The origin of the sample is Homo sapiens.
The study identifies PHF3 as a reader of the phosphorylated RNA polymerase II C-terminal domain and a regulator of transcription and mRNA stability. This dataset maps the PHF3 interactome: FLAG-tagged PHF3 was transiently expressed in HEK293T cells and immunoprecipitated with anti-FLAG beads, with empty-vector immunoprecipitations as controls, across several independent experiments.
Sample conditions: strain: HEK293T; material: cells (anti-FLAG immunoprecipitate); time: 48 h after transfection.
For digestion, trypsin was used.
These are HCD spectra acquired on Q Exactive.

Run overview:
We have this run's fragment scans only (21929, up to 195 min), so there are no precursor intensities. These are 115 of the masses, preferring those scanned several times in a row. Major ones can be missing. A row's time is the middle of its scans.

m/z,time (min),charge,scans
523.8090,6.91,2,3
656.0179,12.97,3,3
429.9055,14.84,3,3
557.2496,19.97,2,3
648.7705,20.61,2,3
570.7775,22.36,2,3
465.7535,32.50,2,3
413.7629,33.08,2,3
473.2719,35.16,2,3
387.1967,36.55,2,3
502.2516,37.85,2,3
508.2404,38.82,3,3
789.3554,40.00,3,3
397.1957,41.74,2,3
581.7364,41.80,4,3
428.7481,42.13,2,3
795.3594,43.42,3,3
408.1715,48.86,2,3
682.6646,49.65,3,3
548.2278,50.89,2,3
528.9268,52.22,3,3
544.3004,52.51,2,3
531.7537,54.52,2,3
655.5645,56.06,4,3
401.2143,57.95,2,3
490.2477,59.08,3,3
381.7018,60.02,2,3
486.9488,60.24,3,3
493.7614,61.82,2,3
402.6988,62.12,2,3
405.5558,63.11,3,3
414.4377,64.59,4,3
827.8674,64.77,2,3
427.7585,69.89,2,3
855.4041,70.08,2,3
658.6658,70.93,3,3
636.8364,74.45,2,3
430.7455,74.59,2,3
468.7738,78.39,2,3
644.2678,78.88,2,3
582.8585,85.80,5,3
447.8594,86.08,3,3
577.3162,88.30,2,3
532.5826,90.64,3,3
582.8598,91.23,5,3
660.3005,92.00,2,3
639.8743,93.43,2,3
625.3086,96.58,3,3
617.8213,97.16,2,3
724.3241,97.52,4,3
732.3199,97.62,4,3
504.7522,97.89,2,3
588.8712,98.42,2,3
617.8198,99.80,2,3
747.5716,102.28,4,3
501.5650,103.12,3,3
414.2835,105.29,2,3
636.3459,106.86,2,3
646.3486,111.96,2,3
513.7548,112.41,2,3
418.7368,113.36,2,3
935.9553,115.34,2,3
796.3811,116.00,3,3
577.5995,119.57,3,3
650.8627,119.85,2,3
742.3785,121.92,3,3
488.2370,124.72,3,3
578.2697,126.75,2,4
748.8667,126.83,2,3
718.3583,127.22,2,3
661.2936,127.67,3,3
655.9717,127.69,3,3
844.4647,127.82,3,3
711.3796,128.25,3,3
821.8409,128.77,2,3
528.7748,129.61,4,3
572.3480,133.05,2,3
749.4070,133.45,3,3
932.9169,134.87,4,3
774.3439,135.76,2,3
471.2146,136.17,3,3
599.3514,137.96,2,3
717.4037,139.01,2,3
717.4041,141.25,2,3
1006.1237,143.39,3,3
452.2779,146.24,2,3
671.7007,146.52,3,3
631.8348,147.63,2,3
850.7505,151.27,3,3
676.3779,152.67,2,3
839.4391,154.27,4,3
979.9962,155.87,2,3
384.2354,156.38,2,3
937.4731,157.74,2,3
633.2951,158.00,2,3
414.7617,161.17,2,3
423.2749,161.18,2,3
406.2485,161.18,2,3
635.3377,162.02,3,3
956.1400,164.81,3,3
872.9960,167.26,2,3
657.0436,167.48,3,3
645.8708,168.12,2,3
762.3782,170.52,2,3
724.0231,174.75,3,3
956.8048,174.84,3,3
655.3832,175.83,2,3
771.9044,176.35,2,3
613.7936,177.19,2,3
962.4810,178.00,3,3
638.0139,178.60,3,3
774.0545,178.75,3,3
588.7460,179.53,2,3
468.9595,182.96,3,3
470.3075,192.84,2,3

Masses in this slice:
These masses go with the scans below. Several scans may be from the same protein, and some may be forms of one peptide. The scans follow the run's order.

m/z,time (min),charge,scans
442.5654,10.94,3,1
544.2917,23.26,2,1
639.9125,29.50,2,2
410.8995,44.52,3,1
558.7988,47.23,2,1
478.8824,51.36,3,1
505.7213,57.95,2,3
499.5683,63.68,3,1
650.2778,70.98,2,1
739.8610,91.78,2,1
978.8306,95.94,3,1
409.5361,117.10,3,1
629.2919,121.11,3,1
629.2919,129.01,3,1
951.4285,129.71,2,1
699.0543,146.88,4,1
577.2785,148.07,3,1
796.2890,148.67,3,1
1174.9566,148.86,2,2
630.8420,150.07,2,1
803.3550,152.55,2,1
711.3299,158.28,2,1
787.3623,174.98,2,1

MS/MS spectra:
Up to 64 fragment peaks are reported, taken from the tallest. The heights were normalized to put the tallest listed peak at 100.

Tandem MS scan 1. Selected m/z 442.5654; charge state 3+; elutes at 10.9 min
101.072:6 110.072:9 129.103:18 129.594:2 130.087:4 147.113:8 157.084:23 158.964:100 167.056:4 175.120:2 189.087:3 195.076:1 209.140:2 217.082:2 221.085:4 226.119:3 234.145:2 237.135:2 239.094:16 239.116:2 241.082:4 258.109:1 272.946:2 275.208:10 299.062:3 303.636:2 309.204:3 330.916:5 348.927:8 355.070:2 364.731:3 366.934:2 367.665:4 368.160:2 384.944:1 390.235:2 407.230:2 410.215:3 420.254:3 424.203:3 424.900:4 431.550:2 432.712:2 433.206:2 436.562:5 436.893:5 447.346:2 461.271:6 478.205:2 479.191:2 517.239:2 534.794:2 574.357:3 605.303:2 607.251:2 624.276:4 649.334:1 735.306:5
Interpretation: QETHQQLADKK, 99%
Peaks accounted for: 129.103 [y1-H2O], 275.208 [y2], 110.072 [imm H], 147.113 [y1], 101.072 [a1], 461.271 [y4], 436.893 [parent-NH3^3], 735.306 [b6-NH3], 436.562 [parent-H2O^3], 367.665 [b6-H2O^2], 130.087 [y1-NH3], 241.082 [b2-NH3], 624.276 [b5], 574.357 [y5], 424.203 [b7-H2O^2], 368.160 [b6-NH3^2], 390.235 [y3], 478.205 [b4-H2O], 517.239 [b9-H2O^2], 534.794 [y9^2], 607.251 [b5-NH3], 479.191 [b4-NH3], 303.636 [b5-H2O^2], 129.594 [y2-NH3^2], 407.230 [y7-NH3^2], 258.109 [b2]

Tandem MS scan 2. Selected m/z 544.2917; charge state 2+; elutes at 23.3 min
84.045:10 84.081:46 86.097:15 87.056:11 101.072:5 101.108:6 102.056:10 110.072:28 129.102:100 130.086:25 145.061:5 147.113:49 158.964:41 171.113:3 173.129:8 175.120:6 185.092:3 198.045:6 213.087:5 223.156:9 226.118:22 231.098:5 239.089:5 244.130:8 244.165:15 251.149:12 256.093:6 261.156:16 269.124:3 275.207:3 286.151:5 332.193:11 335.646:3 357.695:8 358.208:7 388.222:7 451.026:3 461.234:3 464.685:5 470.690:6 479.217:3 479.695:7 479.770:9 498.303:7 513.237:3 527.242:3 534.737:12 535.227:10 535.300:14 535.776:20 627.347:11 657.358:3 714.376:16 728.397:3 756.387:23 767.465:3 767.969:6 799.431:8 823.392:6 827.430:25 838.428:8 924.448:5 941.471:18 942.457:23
Interpretation: ERIVEEANK, 99%
Peaks accounted for: 129.102 [y1-H2O], 147.113 [y1], 84.081 [imm K-NH3], 827.430 [b7], 130.086 [y1-NH3], 756.387 [b6], 535.776 [parent-NH3^2], 941.471 [b8], 261.156 [y2], 86.097 [imm L/I], 332.193 [y3], 627.347 [b5], 87.056 [imm N], 102.056 [a1], 84.045 [imm E-H2O], 479.770 [y8^2], 244.130 [y2-NH3], 799.431 [a7], 498.303 [b4], 101.108 [imm K], 286.151 [b2], 924.448 [b8-NH3], 728.397 [a6], 461.234 [y4], 269.124 [b2-NH3]

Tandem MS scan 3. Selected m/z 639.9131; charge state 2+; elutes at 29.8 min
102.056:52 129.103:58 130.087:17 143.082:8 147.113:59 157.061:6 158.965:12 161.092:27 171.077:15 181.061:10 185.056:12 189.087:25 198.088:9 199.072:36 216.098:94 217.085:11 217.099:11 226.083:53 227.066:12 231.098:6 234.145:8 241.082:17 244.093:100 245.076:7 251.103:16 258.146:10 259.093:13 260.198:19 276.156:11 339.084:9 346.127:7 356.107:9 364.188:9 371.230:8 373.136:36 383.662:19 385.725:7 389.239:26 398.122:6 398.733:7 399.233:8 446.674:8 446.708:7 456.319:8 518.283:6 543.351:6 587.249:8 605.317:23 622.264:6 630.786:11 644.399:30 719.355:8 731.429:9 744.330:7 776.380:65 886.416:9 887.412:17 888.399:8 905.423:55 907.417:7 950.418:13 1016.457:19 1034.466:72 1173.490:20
Interpretation: no peptide assigned

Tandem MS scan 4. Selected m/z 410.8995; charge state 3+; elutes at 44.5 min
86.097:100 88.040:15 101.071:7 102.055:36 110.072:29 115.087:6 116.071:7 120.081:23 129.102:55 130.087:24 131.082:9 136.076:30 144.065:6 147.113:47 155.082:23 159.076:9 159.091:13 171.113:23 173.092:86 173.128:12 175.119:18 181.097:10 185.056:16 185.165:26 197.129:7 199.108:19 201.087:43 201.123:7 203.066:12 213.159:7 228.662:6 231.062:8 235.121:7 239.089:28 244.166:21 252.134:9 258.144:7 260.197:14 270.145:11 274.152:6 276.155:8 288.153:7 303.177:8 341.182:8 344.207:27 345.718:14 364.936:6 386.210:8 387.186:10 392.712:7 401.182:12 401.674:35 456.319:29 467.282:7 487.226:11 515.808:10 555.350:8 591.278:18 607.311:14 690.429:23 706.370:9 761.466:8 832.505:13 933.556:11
Interpretation: AEPTAAPHPVLK, 99%
Peaks accounted for: 86.097 [imm L/I], 173.092 [a2], 129.102 [y1-H2O], 147.113 [y1], 201.087 [b2], 102.055 [imm E], 110.072 [imm H], 456.319 [y4], 344.207 [y10^3], 185.165 [int. VL-CO], 130.087 [y1-NH3], 690.429 [y6], 171.113 [int. PT-CO], 199.108 [int. PT], 260.197 [y2], 345.718 [y6^2], 832.505 [y8], 270.145 [a3], 933.556 [y9], 515.808 [y10^2], 181.097 [int. PT-H2O], 341.182 [int. PTAA], 761.466 [y7], 197.129 [int. PV], 467.282 [y9^2], 213.159 [int. VL], 235.121 [int. PH], 228.662 [y4^2]

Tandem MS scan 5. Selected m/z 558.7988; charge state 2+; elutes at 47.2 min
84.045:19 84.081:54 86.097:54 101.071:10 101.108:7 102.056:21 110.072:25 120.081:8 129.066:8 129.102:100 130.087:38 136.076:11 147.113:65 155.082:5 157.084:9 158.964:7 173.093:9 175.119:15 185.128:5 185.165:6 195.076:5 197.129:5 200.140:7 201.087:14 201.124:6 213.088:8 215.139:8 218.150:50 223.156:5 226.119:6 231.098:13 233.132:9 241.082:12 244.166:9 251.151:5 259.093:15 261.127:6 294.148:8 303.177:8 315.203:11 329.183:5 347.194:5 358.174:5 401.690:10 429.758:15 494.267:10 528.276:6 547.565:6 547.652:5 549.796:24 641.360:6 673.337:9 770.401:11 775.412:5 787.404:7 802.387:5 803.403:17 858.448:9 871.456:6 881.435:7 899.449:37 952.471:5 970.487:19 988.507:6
Interpretation: EELRLEEAK, 99%
Peaks accounted for: 129.102 [y1-H2O], 147.113 [y1], 86.097 [imm L/I], 84.081 [imm K-NH3], 218.150 [y2], 130.087 [y1-NH3], 899.449 [b7], 549.796 [parent-H2O^2], 102.056 [a1], 970.487 [b8], 84.045 [imm E-H2O], 429.758 [y7^2], 259.093 [b2], 201.087 [int. EA], 231.098 [a2], 241.082 [b2-H2O], 770.401 [b6], 173.093 [int. EA-CO], 200.140 [y2-H2O], 101.108 [imm K], 881.435 [b7-H2O], 871.456 [a7], 528.276 [b4], 641.360 [b5], 201.124 [y2-NH3], 329.183 [y3-H2O], 952.471 [b8-H2O], 347.194 [y3]

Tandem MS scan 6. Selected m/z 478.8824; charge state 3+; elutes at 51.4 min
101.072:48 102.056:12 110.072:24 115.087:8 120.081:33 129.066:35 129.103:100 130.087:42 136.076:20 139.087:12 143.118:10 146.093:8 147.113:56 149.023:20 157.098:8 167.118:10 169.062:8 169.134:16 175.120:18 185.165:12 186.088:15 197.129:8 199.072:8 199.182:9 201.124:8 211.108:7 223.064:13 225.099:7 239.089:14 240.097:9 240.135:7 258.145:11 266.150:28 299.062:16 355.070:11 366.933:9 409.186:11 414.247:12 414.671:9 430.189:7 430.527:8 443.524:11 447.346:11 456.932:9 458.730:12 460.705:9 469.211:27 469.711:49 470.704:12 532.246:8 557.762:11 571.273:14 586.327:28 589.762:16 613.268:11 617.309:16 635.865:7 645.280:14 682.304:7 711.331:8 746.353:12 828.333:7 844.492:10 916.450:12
Interpretation: AGQDM(ox)GLEHGFEK, 99%
Peaks accounted for: 129.103 [y1-H2O], 147.113 [y1], 101.072 [a2], 130.087 [y1-NH3], 129.066 [b2], 120.081 [imm F], 110.072 [imm H], 617.309 [y5], 589.762 [y10^2], 645.280 [y11-NH3^2], 916.450 [y8], 458.730 [y8^2], 746.353 [y6], 102.056 [imm E], 258.145 [y2-H2O], 557.762 [y10-CH4SO^2], 240.097 [b3-NH3], 532.246 [y9^2], 682.304 [y12^2]

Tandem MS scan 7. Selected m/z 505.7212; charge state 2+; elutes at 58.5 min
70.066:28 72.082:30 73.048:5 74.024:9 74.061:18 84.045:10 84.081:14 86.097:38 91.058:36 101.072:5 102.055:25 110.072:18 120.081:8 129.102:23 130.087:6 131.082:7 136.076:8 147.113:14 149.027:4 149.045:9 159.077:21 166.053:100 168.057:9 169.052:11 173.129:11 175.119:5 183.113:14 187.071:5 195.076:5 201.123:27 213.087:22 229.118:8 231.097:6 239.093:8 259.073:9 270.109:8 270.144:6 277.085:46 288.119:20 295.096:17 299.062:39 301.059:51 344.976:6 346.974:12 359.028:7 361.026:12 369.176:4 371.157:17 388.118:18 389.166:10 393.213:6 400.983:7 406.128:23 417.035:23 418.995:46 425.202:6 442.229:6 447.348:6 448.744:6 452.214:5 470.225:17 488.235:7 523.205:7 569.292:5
Interpretation: no peptide assigned

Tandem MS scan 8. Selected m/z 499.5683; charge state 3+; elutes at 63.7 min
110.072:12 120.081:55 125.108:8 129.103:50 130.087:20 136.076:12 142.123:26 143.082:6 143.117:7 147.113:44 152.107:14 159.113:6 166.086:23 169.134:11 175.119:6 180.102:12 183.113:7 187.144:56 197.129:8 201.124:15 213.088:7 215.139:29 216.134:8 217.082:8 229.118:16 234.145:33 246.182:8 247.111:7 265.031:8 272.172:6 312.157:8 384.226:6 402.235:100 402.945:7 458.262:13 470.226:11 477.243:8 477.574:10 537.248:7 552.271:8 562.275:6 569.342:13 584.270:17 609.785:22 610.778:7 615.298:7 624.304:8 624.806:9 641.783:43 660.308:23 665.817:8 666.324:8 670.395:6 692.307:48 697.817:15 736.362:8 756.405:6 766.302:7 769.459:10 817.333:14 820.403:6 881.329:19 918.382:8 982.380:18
Interpretation: LTDC(mmts)VVM(ox)RDPASK, 99%
Peaks accounted for: 402.235 [y4], 187.144 [a2], 129.103 [y1-H2O], 692.307 [y12^2], 147.113 [y1], 641.783 [y11^2], 234.145 [y2], 215.139 [b2], 660.308 [y12-CH4SO^2], 609.785 [y11-CH4SO^2], 130.087 [y1-NH3], 584.270 [y10^2], 216.134 [y2-H2O], 197.129 [b2-H2O], 312.157 [b3-H2O], 552.271 [y10-CH4SO^2], 217.082 [int. TD], 265.031 [int. DC(mmts)], 213.088 [int. DP], 247.111 [int. VM(ox)], 756.405 [y7-CH4SO], 820.403 [y7], 384.226 [y4-H2O]

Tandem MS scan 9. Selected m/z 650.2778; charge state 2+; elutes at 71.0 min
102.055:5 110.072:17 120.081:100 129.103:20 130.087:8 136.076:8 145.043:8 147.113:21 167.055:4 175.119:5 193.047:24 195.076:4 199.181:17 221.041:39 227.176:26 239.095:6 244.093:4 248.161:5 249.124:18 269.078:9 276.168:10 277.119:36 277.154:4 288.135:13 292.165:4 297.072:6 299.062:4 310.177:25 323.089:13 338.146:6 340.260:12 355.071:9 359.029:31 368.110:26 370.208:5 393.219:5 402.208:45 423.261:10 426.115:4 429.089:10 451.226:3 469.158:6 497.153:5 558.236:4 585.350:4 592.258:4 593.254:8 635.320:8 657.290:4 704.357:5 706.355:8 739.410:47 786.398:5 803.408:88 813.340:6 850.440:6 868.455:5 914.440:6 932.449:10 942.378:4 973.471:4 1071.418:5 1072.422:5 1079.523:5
Interpretation: AC(mmts)FEPANQM(ox)VK, 99%
Peaks accounted for: 120.081 [imm F], 803.408 [y7], 739.410 [y7-CH4SO], 402.208 [y7^2], 221.041 [b2], 277.119 [int. FE], 368.110 [b3], 193.047 [a2], 147.113 [y1], 129.103 [y1-H2O], 249.124 [int. FE-CO], 932.449 [y8], 269.078 [int. C(mmts)F-CO], 635.320 [y5], 706.355 [y6], 130.087 [y1-NH3], 914.440 [y8-H2O], 469.158 [a4], 297.072 [int. C(mmts)F], 393.219 [y3], 370.208 [y7-CH4SO^2], 1079.523 [y9], 868.455 [y8-CH4SO], 102.055 [imm E], 497.153 [b4], 426.115 [int. C(mmts)FE], 558.236 [int. PANQM(ox)]

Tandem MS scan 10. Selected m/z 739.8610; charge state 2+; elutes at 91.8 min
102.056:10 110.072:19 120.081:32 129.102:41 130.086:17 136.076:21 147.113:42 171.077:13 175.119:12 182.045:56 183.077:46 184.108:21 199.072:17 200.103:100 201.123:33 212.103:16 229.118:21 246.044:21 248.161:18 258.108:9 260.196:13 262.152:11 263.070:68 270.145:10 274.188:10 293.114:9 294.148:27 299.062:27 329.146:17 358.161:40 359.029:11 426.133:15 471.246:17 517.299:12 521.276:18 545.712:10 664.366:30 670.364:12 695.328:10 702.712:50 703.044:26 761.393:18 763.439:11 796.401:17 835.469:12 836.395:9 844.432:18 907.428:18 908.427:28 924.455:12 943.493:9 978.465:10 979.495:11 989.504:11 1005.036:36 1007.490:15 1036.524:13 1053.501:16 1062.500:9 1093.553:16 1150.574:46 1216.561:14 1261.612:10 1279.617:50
Interpretation: AQEGGGSEVFQELK, 99%
Peaks accounted for: 200.103 [b2], 1279.617 [y12], 183.077 [b2-NH3], 1150.574 [y11], 147.113 [y1], 129.102 [y1-H2O], 120.081 [imm F], 664.366 [y5], 329.146 [b3], 130.086 [y1-NH3], 1093.553 [y10], 1036.524 [y9], 260.196 [y2], 517.299 [y4], 763.439 [y6], 102.056 [imm E], 1261.612 [y12-H2O]
Probable second peptide in the scan: DM(ox)YEQFQNIM(ox)K/2 at m/z 739.82, with 263.070 [b2], 294.148 [y2], 426.133 [b3], 521.276 [y4], 796.401 [y6], 924.455 [y7], 1053.501 [y8], 1216.561 [y9]

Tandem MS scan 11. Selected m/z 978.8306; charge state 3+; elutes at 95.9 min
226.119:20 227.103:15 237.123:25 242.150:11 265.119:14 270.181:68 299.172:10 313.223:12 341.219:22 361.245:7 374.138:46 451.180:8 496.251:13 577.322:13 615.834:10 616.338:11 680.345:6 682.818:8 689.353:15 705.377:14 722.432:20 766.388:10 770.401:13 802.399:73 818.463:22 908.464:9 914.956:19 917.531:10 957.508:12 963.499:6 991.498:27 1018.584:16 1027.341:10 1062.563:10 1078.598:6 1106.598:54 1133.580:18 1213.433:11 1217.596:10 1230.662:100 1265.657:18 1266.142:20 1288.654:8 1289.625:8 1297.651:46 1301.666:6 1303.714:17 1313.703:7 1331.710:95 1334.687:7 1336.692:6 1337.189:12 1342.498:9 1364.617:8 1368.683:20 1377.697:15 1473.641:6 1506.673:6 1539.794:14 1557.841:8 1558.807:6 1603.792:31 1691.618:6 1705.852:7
Interpretation: VVAAPQRPGTEPQPEM(ox)PDTVLQSETLK, 99%
Peaks accounted for: 1230.662 [y11], 1331.710 [b13], 802.399 [y14^2], 270.181 [b3], 1106.598 [b11], 374.138 [int. PEM(ox)], 1297.651 [y23^2], 1603.792 [y14], 818.463 [y7], 341.219 [b4], 1368.683 [y25^2], 226.119 [int. PQ], 722.432 [b7], 914.956 [y16^2], 1303.714 [a13], 1018.584 [y9], 1377.697 [y12], 227.103 [int. EP], 689.353 [y12^2], 705.377 [y6], 1539.794 [b15-H2O], 770.401 [b15-H2O^2], 577.322 [y5], 313.223 [a4], 957.508 [parent-CH4SO^3], 1337.189 [y25-CH4SO^2 13C], 242.150 [int. LQ], 616.338 [y11^2 13C], 615.834 [y11^2], 917.531 [y8], 1313.703 [b13-H2O], 361.245 [y3], 1336.692 [y25-CH4SO^2], 680.345 [y12-H2O^2], 1078.598 [a11]

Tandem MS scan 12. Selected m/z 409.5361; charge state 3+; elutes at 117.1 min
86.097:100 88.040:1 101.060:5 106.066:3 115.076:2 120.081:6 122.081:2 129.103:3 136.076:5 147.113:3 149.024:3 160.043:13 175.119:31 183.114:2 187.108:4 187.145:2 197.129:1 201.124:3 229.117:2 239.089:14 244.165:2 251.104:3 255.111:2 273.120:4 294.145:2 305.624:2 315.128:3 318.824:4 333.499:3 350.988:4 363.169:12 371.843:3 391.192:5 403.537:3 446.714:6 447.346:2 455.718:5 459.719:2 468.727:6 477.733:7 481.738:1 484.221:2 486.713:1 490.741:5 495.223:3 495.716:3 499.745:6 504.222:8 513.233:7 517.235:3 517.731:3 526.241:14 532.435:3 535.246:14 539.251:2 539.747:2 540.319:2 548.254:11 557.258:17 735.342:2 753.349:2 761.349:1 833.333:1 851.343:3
Interpretation: not identified

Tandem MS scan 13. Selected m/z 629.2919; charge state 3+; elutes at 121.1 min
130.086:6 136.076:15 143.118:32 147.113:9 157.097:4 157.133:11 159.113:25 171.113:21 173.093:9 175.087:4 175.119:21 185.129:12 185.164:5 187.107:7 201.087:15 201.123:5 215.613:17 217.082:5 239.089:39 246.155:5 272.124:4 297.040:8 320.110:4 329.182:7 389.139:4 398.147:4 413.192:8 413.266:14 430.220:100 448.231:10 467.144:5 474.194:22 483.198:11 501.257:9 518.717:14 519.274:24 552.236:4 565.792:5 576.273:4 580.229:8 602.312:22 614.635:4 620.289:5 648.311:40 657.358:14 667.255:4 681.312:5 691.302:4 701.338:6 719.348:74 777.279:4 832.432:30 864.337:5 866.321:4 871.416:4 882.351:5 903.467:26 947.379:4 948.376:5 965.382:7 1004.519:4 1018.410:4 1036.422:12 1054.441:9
Interpretation: AVC(mmts)M(ox)LSNTTAIAEAW(ox)AR, 90%
Peaks accounted for: 430.220 [y3-H2O], 719.348 [y6], 648.311 [y5], 143.118 [a2], 832.432 [y7], 903.467 [y8], 519.274 [y4], 175.119 [y1], 171.113 [b2], 201.087 [int. AE], 185.129 [int. AI], 1036.422 [b10-H2O], 157.133 [int. AI-CO], 448.231 [y3], 1054.441 [b10], 173.093 [int. TA], 501.257 [y4-H2O], 297.040 [int. C(mmts)M(ox)], 580.229 [b5], 965.382 [b9-H2O], 701.338 [y6-H2O], 882.351 [b8], 864.337 [b8-H2O], 246.155 [y2], 467.144 [b4], 201.123 [int. LS], 320.110 [b3], 1004.519 [y9], 272.124 [int. AEA], 552.236 [a5], 667.255 [b6]

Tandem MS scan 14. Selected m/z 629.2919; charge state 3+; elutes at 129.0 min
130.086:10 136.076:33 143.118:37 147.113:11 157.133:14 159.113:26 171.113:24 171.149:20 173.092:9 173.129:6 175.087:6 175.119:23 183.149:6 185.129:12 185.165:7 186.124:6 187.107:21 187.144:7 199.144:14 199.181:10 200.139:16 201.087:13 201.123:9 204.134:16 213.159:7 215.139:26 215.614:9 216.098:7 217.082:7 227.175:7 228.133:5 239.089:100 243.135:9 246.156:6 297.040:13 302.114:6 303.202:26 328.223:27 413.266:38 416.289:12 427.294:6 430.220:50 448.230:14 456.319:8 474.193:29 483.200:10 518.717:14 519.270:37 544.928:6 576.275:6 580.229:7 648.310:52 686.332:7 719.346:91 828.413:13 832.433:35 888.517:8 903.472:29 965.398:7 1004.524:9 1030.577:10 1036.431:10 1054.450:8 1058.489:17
Same precursor as scan 13, but 8 min later. Recurring here: that scan's y2, y3, y4, y5, y6, y7, y8 and y9.
Interpretation: AVC(mmts)M(ox)LSNTTAIAEAW(ox)AR, 90%
Peaks accounted for: 719.346 [y6], 648.310 [y5], 430.220 [y3-H2O], 143.118 [a2], 519.270 [y4], 832.433 [y7], 903.472 [y8], 171.113 [b2], 175.119 [y1], 448.230 [y3], 1036.431 [b10-H2O], 1004.524 [y9], 1054.450 [b10], 965.398 [b9-H2O], 580.229 [b5], 246.156 [y2]

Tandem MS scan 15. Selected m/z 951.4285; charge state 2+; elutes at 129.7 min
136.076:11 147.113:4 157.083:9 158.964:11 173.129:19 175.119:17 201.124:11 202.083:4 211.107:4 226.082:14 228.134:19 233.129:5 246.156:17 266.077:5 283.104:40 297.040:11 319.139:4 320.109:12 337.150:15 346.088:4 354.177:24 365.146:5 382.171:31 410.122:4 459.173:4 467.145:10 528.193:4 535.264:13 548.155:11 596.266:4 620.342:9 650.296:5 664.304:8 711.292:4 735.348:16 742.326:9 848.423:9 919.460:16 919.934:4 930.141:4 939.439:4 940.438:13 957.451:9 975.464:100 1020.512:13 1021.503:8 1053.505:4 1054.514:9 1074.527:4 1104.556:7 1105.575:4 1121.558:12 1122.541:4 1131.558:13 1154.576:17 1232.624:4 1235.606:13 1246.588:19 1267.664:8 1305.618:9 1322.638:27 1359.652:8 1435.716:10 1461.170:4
Relative to scan 13, this peptide measures about 15.99 Da heavier. Recurring here: that scan's b3, b4, y1 and y2. Shifted by that mass: scan 13's y4 to 535.264, y5 to 664.304, y6 to 735.348, y7 to 848.423, y8 to 919.460.
Interpretation: AVC(mmts)M(ox)LSNTTAIAEAW(diox)AR, 90%
Peaks accounted for: 1322.638 [y12], 246.156 [y2], 175.119 [y1], 919.460 [y8], 735.348 [y6], 535.264 [y4], 1020.512 [y9], 1235.606 [y11], 320.109 [b3], 1121.558 [y10], 467.145 [b4], 1435.716 [y13], 1305.618 [y12-NH3], 848.423 [y7], 664.304 [y5], 410.122 [int. C(mmts)M(ox)L]

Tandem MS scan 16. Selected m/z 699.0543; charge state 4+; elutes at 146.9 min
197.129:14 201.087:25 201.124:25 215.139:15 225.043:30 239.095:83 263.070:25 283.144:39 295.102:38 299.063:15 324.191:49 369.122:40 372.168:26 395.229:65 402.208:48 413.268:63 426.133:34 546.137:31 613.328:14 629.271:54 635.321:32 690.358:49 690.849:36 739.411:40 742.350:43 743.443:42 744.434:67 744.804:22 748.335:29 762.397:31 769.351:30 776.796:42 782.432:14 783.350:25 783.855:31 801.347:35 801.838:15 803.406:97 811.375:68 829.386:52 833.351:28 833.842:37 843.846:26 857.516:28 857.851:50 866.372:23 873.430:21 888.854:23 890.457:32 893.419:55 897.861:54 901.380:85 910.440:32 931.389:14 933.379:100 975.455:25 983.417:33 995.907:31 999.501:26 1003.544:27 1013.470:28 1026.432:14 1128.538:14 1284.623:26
Interpretation: unassigned

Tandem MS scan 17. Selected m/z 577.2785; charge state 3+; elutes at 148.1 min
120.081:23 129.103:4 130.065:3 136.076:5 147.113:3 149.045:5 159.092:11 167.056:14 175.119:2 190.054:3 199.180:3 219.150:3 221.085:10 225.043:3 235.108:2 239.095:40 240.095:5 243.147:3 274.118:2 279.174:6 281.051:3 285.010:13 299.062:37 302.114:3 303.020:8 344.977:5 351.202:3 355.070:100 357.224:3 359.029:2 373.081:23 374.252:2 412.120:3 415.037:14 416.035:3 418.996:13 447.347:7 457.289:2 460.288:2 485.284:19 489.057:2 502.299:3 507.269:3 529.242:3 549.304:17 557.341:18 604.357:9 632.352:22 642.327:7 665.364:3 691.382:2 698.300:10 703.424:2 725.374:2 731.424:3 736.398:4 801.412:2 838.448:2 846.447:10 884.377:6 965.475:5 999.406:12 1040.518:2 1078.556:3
Interpretation: RSIQFVDWC(mmts)PTGFK, 99%
Peaks accounted for: 120.081 [imm F], 632.352 [b5], 485.284 [b4], 549.304 [y5], 999.406 [y8], 159.092 [imm W], 846.447 [b7], 698.300 [y6], 604.357 [a5], 884.377 [y7], 129.103 [y1-H2O], 147.113 [y1], 731.424 [b6], 351.202 [y3], 357.224 [b3], 243.147 [b4^2], 703.424 [a6], 457.289 [a4]

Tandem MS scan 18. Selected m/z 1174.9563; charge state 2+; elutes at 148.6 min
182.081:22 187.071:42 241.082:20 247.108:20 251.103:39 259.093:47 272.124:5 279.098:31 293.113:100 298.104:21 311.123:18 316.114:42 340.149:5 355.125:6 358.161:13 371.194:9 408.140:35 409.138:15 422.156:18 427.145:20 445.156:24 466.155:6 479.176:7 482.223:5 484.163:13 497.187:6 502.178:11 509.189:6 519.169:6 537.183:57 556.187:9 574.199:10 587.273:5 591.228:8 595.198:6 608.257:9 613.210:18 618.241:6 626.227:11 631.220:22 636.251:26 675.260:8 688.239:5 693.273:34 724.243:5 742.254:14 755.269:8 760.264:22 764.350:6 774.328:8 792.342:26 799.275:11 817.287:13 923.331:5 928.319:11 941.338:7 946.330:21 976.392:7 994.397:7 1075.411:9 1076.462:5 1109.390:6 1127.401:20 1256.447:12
Interpretation: DYEEVGVDSVEGEGEEEGEEY, 99%
Peaks accounted for: 293.113 [y2-H2O], 537.183 [b4], 259.093 [int. EE], 316.114 [int. EGE], 187.071 [int. EG], 251.103 [a2], 408.140 [b3], 693.273 [b6], 279.098 [b2], 792.342 [b7], 636.251 [b5], 445.156 [int. EGEE], 182.081 [y1], 298.104 [int. EGE-H2O], 241.082 [int. EE-H2O], 1127.401 [y10], 422.156 [y3-H2O], 311.123 [y2], 358.161 [int. EEV], 1256.447 [y11], 626.227 [y5], 371.194 [int. VGVD], 608.257 [a5], 755.269 [y6], 774.328 [b7-H2O], 675.260 [b6-H2O], 976.392 [b9-H2O], 994.397 [b9], 479.176 [y4-H2O], 941.338 [y8], 1109.390 [y10-H2O], 509.189 [a4], 764.350 [a7], 519.169 [b4-H2O], 618.241 [b5-H2O], 497.187 [y4], 340.149 [int. EEV-H2O], 923.331 [y8-H2O], 272.124 [int. GVD]

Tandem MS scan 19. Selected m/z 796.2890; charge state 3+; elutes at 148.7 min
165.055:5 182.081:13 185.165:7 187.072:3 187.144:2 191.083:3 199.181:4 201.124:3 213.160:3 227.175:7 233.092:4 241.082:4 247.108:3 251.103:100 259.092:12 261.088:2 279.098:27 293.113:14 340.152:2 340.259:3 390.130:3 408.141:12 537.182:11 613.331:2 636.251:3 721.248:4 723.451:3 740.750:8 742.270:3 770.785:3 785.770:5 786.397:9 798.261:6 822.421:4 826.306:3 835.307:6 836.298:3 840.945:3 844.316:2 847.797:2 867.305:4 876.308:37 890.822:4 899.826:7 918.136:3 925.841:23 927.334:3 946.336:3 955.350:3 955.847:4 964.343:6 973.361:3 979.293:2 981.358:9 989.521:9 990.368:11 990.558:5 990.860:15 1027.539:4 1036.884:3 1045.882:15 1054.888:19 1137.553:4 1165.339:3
Interpretation: DYEEVGVDSVEGEGEEEGEEY with a calcium ion in place of two protons (+37.947 Da) (unlocalised), 40%
Peaks accounted for: 251.103 [a2], 279.098 [b2], 293.113 [y2-H2O], 182.081 [y1], 408.141 [b3], 537.182 [b4], 1165.339 [y10], 390.130 [b3-H2O], 636.251 [b5], 261.088 [b2-H2O], 979.293 [y8]

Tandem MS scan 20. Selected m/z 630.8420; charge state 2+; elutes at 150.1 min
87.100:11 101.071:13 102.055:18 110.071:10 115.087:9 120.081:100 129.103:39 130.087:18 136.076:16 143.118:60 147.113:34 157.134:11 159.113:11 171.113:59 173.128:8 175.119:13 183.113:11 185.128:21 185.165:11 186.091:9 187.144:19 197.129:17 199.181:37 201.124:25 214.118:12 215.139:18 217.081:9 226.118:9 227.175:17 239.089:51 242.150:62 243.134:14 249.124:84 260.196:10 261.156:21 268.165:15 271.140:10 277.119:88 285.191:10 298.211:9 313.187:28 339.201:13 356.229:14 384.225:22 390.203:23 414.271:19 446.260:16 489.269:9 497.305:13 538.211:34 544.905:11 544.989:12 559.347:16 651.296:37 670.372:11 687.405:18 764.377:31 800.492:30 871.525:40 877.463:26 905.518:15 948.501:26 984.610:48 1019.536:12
Interpretation: GLAAALLLC(mmts)QNK, 99%
Peaks accounted for: 242.150 [b3], 143.118 [a2], 171.113 [b2], 129.103 [y1-H2O], 651.296 [y5], 538.211 [y4], 147.113 [y1], 764.377 [y6], 313.187 [b4], 948.501 [y8], 877.463 [y7], 384.225 [b5], 261.156 [y2], 130.087 [y1-NH3], 356.229 [a5], 101.071 [imm Q], 497.305 [b6], 1019.536 [y9], 214.118 [int. AAA], 285.191 [a4], 298.211 [int. ALL]
Probable second peptide in the scan: FELALQLGELK/2 at m/z 630.86, with 260.196 [y2], 277.119 [b2], 390.203 [b3], 446.260 [y4], 559.347 [y5], 687.405 [y6], 800.492 [y7], 871.525 [y8], 984.610 [y9]

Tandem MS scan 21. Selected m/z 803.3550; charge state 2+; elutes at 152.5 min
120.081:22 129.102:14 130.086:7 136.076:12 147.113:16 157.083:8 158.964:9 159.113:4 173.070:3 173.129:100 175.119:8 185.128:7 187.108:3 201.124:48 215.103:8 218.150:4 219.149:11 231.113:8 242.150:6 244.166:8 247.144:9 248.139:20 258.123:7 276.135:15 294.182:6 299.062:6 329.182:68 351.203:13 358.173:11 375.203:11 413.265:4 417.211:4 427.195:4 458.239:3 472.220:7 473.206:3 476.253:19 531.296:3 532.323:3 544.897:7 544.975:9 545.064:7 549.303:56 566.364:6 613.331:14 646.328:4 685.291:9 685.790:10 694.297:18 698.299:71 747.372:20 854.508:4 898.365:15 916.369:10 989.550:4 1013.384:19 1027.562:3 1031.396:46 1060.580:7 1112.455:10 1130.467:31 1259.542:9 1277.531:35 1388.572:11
Against scan 17, this peptide measures about 124.12 Da lighter. Shared peaks include scan 17's y1, y3, y5 and y6.
Interpretation: SIQFVDW(diox)C(mmts)PTGFK, 90%
Peaks accounted for: 173.129 [a2], 698.299 [y6], 329.182 [b3], 549.303 [y5], 201.124 [b2], 1031.396 [y8], 1277.531 [y10], 1130.467 [y9], 120.081 [imm F], 248.139 [int. QF-CO], 476.253 [b4], 1013.384 [y8-H2O], 694.297 [y11-H2O^2], 147.113 [y1], 276.135 [int. QF], 898.365 [y7-H2O], 129.102 [y1-H2O], 351.203 [y3], 375.203 [int. QFV], 219.149 [int. FV-CO], 1388.572 [y11-NH3], 1112.455 [y9-H2O], 916.369 [y7], 247.144 [int. FV], 215.103 [int. VD], 130.086 [y1-NH3], 242.150 [int. IQ], 294.182 [y2], 531.296 [y5-H2O], 458.239 [b4-H2O], 187.108 [int. VD-CO]

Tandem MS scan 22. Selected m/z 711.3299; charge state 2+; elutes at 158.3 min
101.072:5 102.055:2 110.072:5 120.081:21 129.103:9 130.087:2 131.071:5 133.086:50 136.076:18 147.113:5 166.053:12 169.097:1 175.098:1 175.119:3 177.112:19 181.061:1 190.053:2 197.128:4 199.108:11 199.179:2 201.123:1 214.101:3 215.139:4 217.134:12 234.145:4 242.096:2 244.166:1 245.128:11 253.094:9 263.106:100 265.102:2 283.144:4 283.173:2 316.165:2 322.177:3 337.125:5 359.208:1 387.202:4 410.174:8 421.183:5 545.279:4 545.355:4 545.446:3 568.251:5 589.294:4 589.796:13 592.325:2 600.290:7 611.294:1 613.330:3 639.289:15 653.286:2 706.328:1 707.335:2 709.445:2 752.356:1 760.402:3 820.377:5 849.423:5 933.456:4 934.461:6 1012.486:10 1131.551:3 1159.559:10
Interpretation: DHPAFAPLYFPM(ox), 98%
Peaks accounted for: 263.106 [y2], 120.081 [imm F], 136.076 [imm Y], 639.289 [b6], 217.134 [int. FP-CO], 166.053 [y1], 199.108 [y2-CH4SO], 245.128 [int. FP], 1012.486 [b9], 1159.559 [b10], 253.094 [b2], 410.174 [y3], 568.251 [b5], 421.183 [b4], 110.072 [imm H], 849.423 [b8], 387.202 [int. PAFA], 102.055 [y1-CH4SO], 316.165 [int. PAF], 169.097 [int. PA], 611.294 [a6]

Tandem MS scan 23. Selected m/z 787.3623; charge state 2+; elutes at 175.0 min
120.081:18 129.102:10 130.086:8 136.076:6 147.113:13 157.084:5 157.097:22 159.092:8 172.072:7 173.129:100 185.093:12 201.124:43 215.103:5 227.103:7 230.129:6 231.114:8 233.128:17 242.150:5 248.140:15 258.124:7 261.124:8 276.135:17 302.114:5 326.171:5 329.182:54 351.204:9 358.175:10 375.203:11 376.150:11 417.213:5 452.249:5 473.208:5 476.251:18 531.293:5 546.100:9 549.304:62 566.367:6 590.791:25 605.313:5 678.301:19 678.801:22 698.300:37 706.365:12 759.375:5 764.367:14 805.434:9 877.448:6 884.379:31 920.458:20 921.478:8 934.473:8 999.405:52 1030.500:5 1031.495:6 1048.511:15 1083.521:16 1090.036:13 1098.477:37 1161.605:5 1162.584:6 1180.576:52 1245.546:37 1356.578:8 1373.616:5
Compared with scan 21, the neutral mass is about 31.99 Da lighter. Recurring here: that scan's b2, b3, b4, y1, y3, y5 and y6. Shifted by that mass: scan 21's y7 to 884.379, y8 to 999.405, y9 to 1098.477, y10 to 1245.546.
Interpretation: SIQFVDWC(mmts)PTGFK, 99%
Peaks accounted for: 173.129 [a2], 549.304 [y5], 329.182 [b3], 999.405 [y8], 201.124 [b2], 698.300 [y6], 1098.477 [y9], 1245.546 [y10], 884.379 [y7], 678.801 [y11-H2O^2 13C], 678.301 [y11-H2O^2], 476.251 [b4], 120.081 [imm F], 276.135 [int. QF], 248.140 [int. QF-CO], 147.113 [y1], 375.203 [int. QFV], 129.102 [y1-H2O], 351.204 [y3], 159.092 [imm W], 1356.578 [y11-NH3], 130.086 [y1-NH3], 1373.616 [y11], 531.293 [y5-H2O], 215.103 [int. VD], 242.150 [int. IQ], 302.114 [int. DW], 452.249 [y4]

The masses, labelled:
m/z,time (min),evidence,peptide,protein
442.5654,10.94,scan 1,QETHQQLADKK,MRPS5
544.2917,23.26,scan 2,ERIVEEANK,HMOX2
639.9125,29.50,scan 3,not assigned,-
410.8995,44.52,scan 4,AEPTAAPHPVLK,GATAD2A
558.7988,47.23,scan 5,EELRLEEAK,GATAD2A
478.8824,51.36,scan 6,AGQDM(ox)GLEHGFEK,MPHOSPH8
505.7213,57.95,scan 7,not assigned,-
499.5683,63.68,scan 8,LTDC(mmts)VVM(ox)RDPASK,HNRNPA2B1
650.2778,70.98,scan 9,AC(mmts)FEPANQM(ox)VK,TUBA1B (or a close relative)
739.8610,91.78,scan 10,AQEGGGSEVFQELK,FAM98A
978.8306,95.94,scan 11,VVAAPQRPGTEPQPEM(ox)PDTVLQSETLK,LETM1
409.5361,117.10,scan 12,not assigned,-
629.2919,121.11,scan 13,AVC(mmts)M(ox)LSNTTAIAEAW(ox)AR,TUBA1B (or a close relative)
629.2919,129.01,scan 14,AVC(mmts)M(ox)LSNTTAIAEAW(ox)AR,TUBA1B (or a close relative)
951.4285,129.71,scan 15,AVC(mmts)M(ox)LSNTTAIAEAW(diox)AR,TUBA1B (or a close relative)
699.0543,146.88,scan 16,not assigned,-
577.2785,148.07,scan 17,RSIQFVDWC(mmts)PTGFK,TUBA1B (or a close relative)
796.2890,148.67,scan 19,DYEEVGVDSVEGEGEEEGEEY + a calcium ion in place of two protons (+37.947 Da) (site open) (only a guess),"TUBA1B (or a close relative), if the peptide is right"
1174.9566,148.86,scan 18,DYEEVGVDSVEGEGEEEGEEY,TUBA1B (or a close relative)
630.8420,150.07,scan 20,GLAAALLLC(mmts)QNK,SART1
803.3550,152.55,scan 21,SIQFVDW(diox)C(mmts)PTGFK,TUBA1B (or a close relative)
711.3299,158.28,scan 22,DHPAFAPLYFPM(ox),HMOX2
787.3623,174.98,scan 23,SIQFVDWC(mmts)PTGFK,TUBA1B (or a close relative)

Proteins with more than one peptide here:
- Scans 2 and 22: 2 peptides of Heme oxygenase 2 (HMOX2, P30519). These scans cover residues 90-101 and 217-225 of its 316 residues.
- Scans 4 and 5: 2 peptides of Transcriptional repressor p66-alpha (GATAD2A, Q86YP4). These scans cover residues 150-158 and 488-499 of its 633 residues.
- Scans 9, 13, 14, 15, 17, 18, 21 and 23: 5 peptides of Tubulin alpha-1B chain (TUBA1B, P68363). These scans cover residues 294-304, 339-352, 374-390 and 431-451 of its 451 residues. Each could also come from a close relative. Scan 19 may belong here too.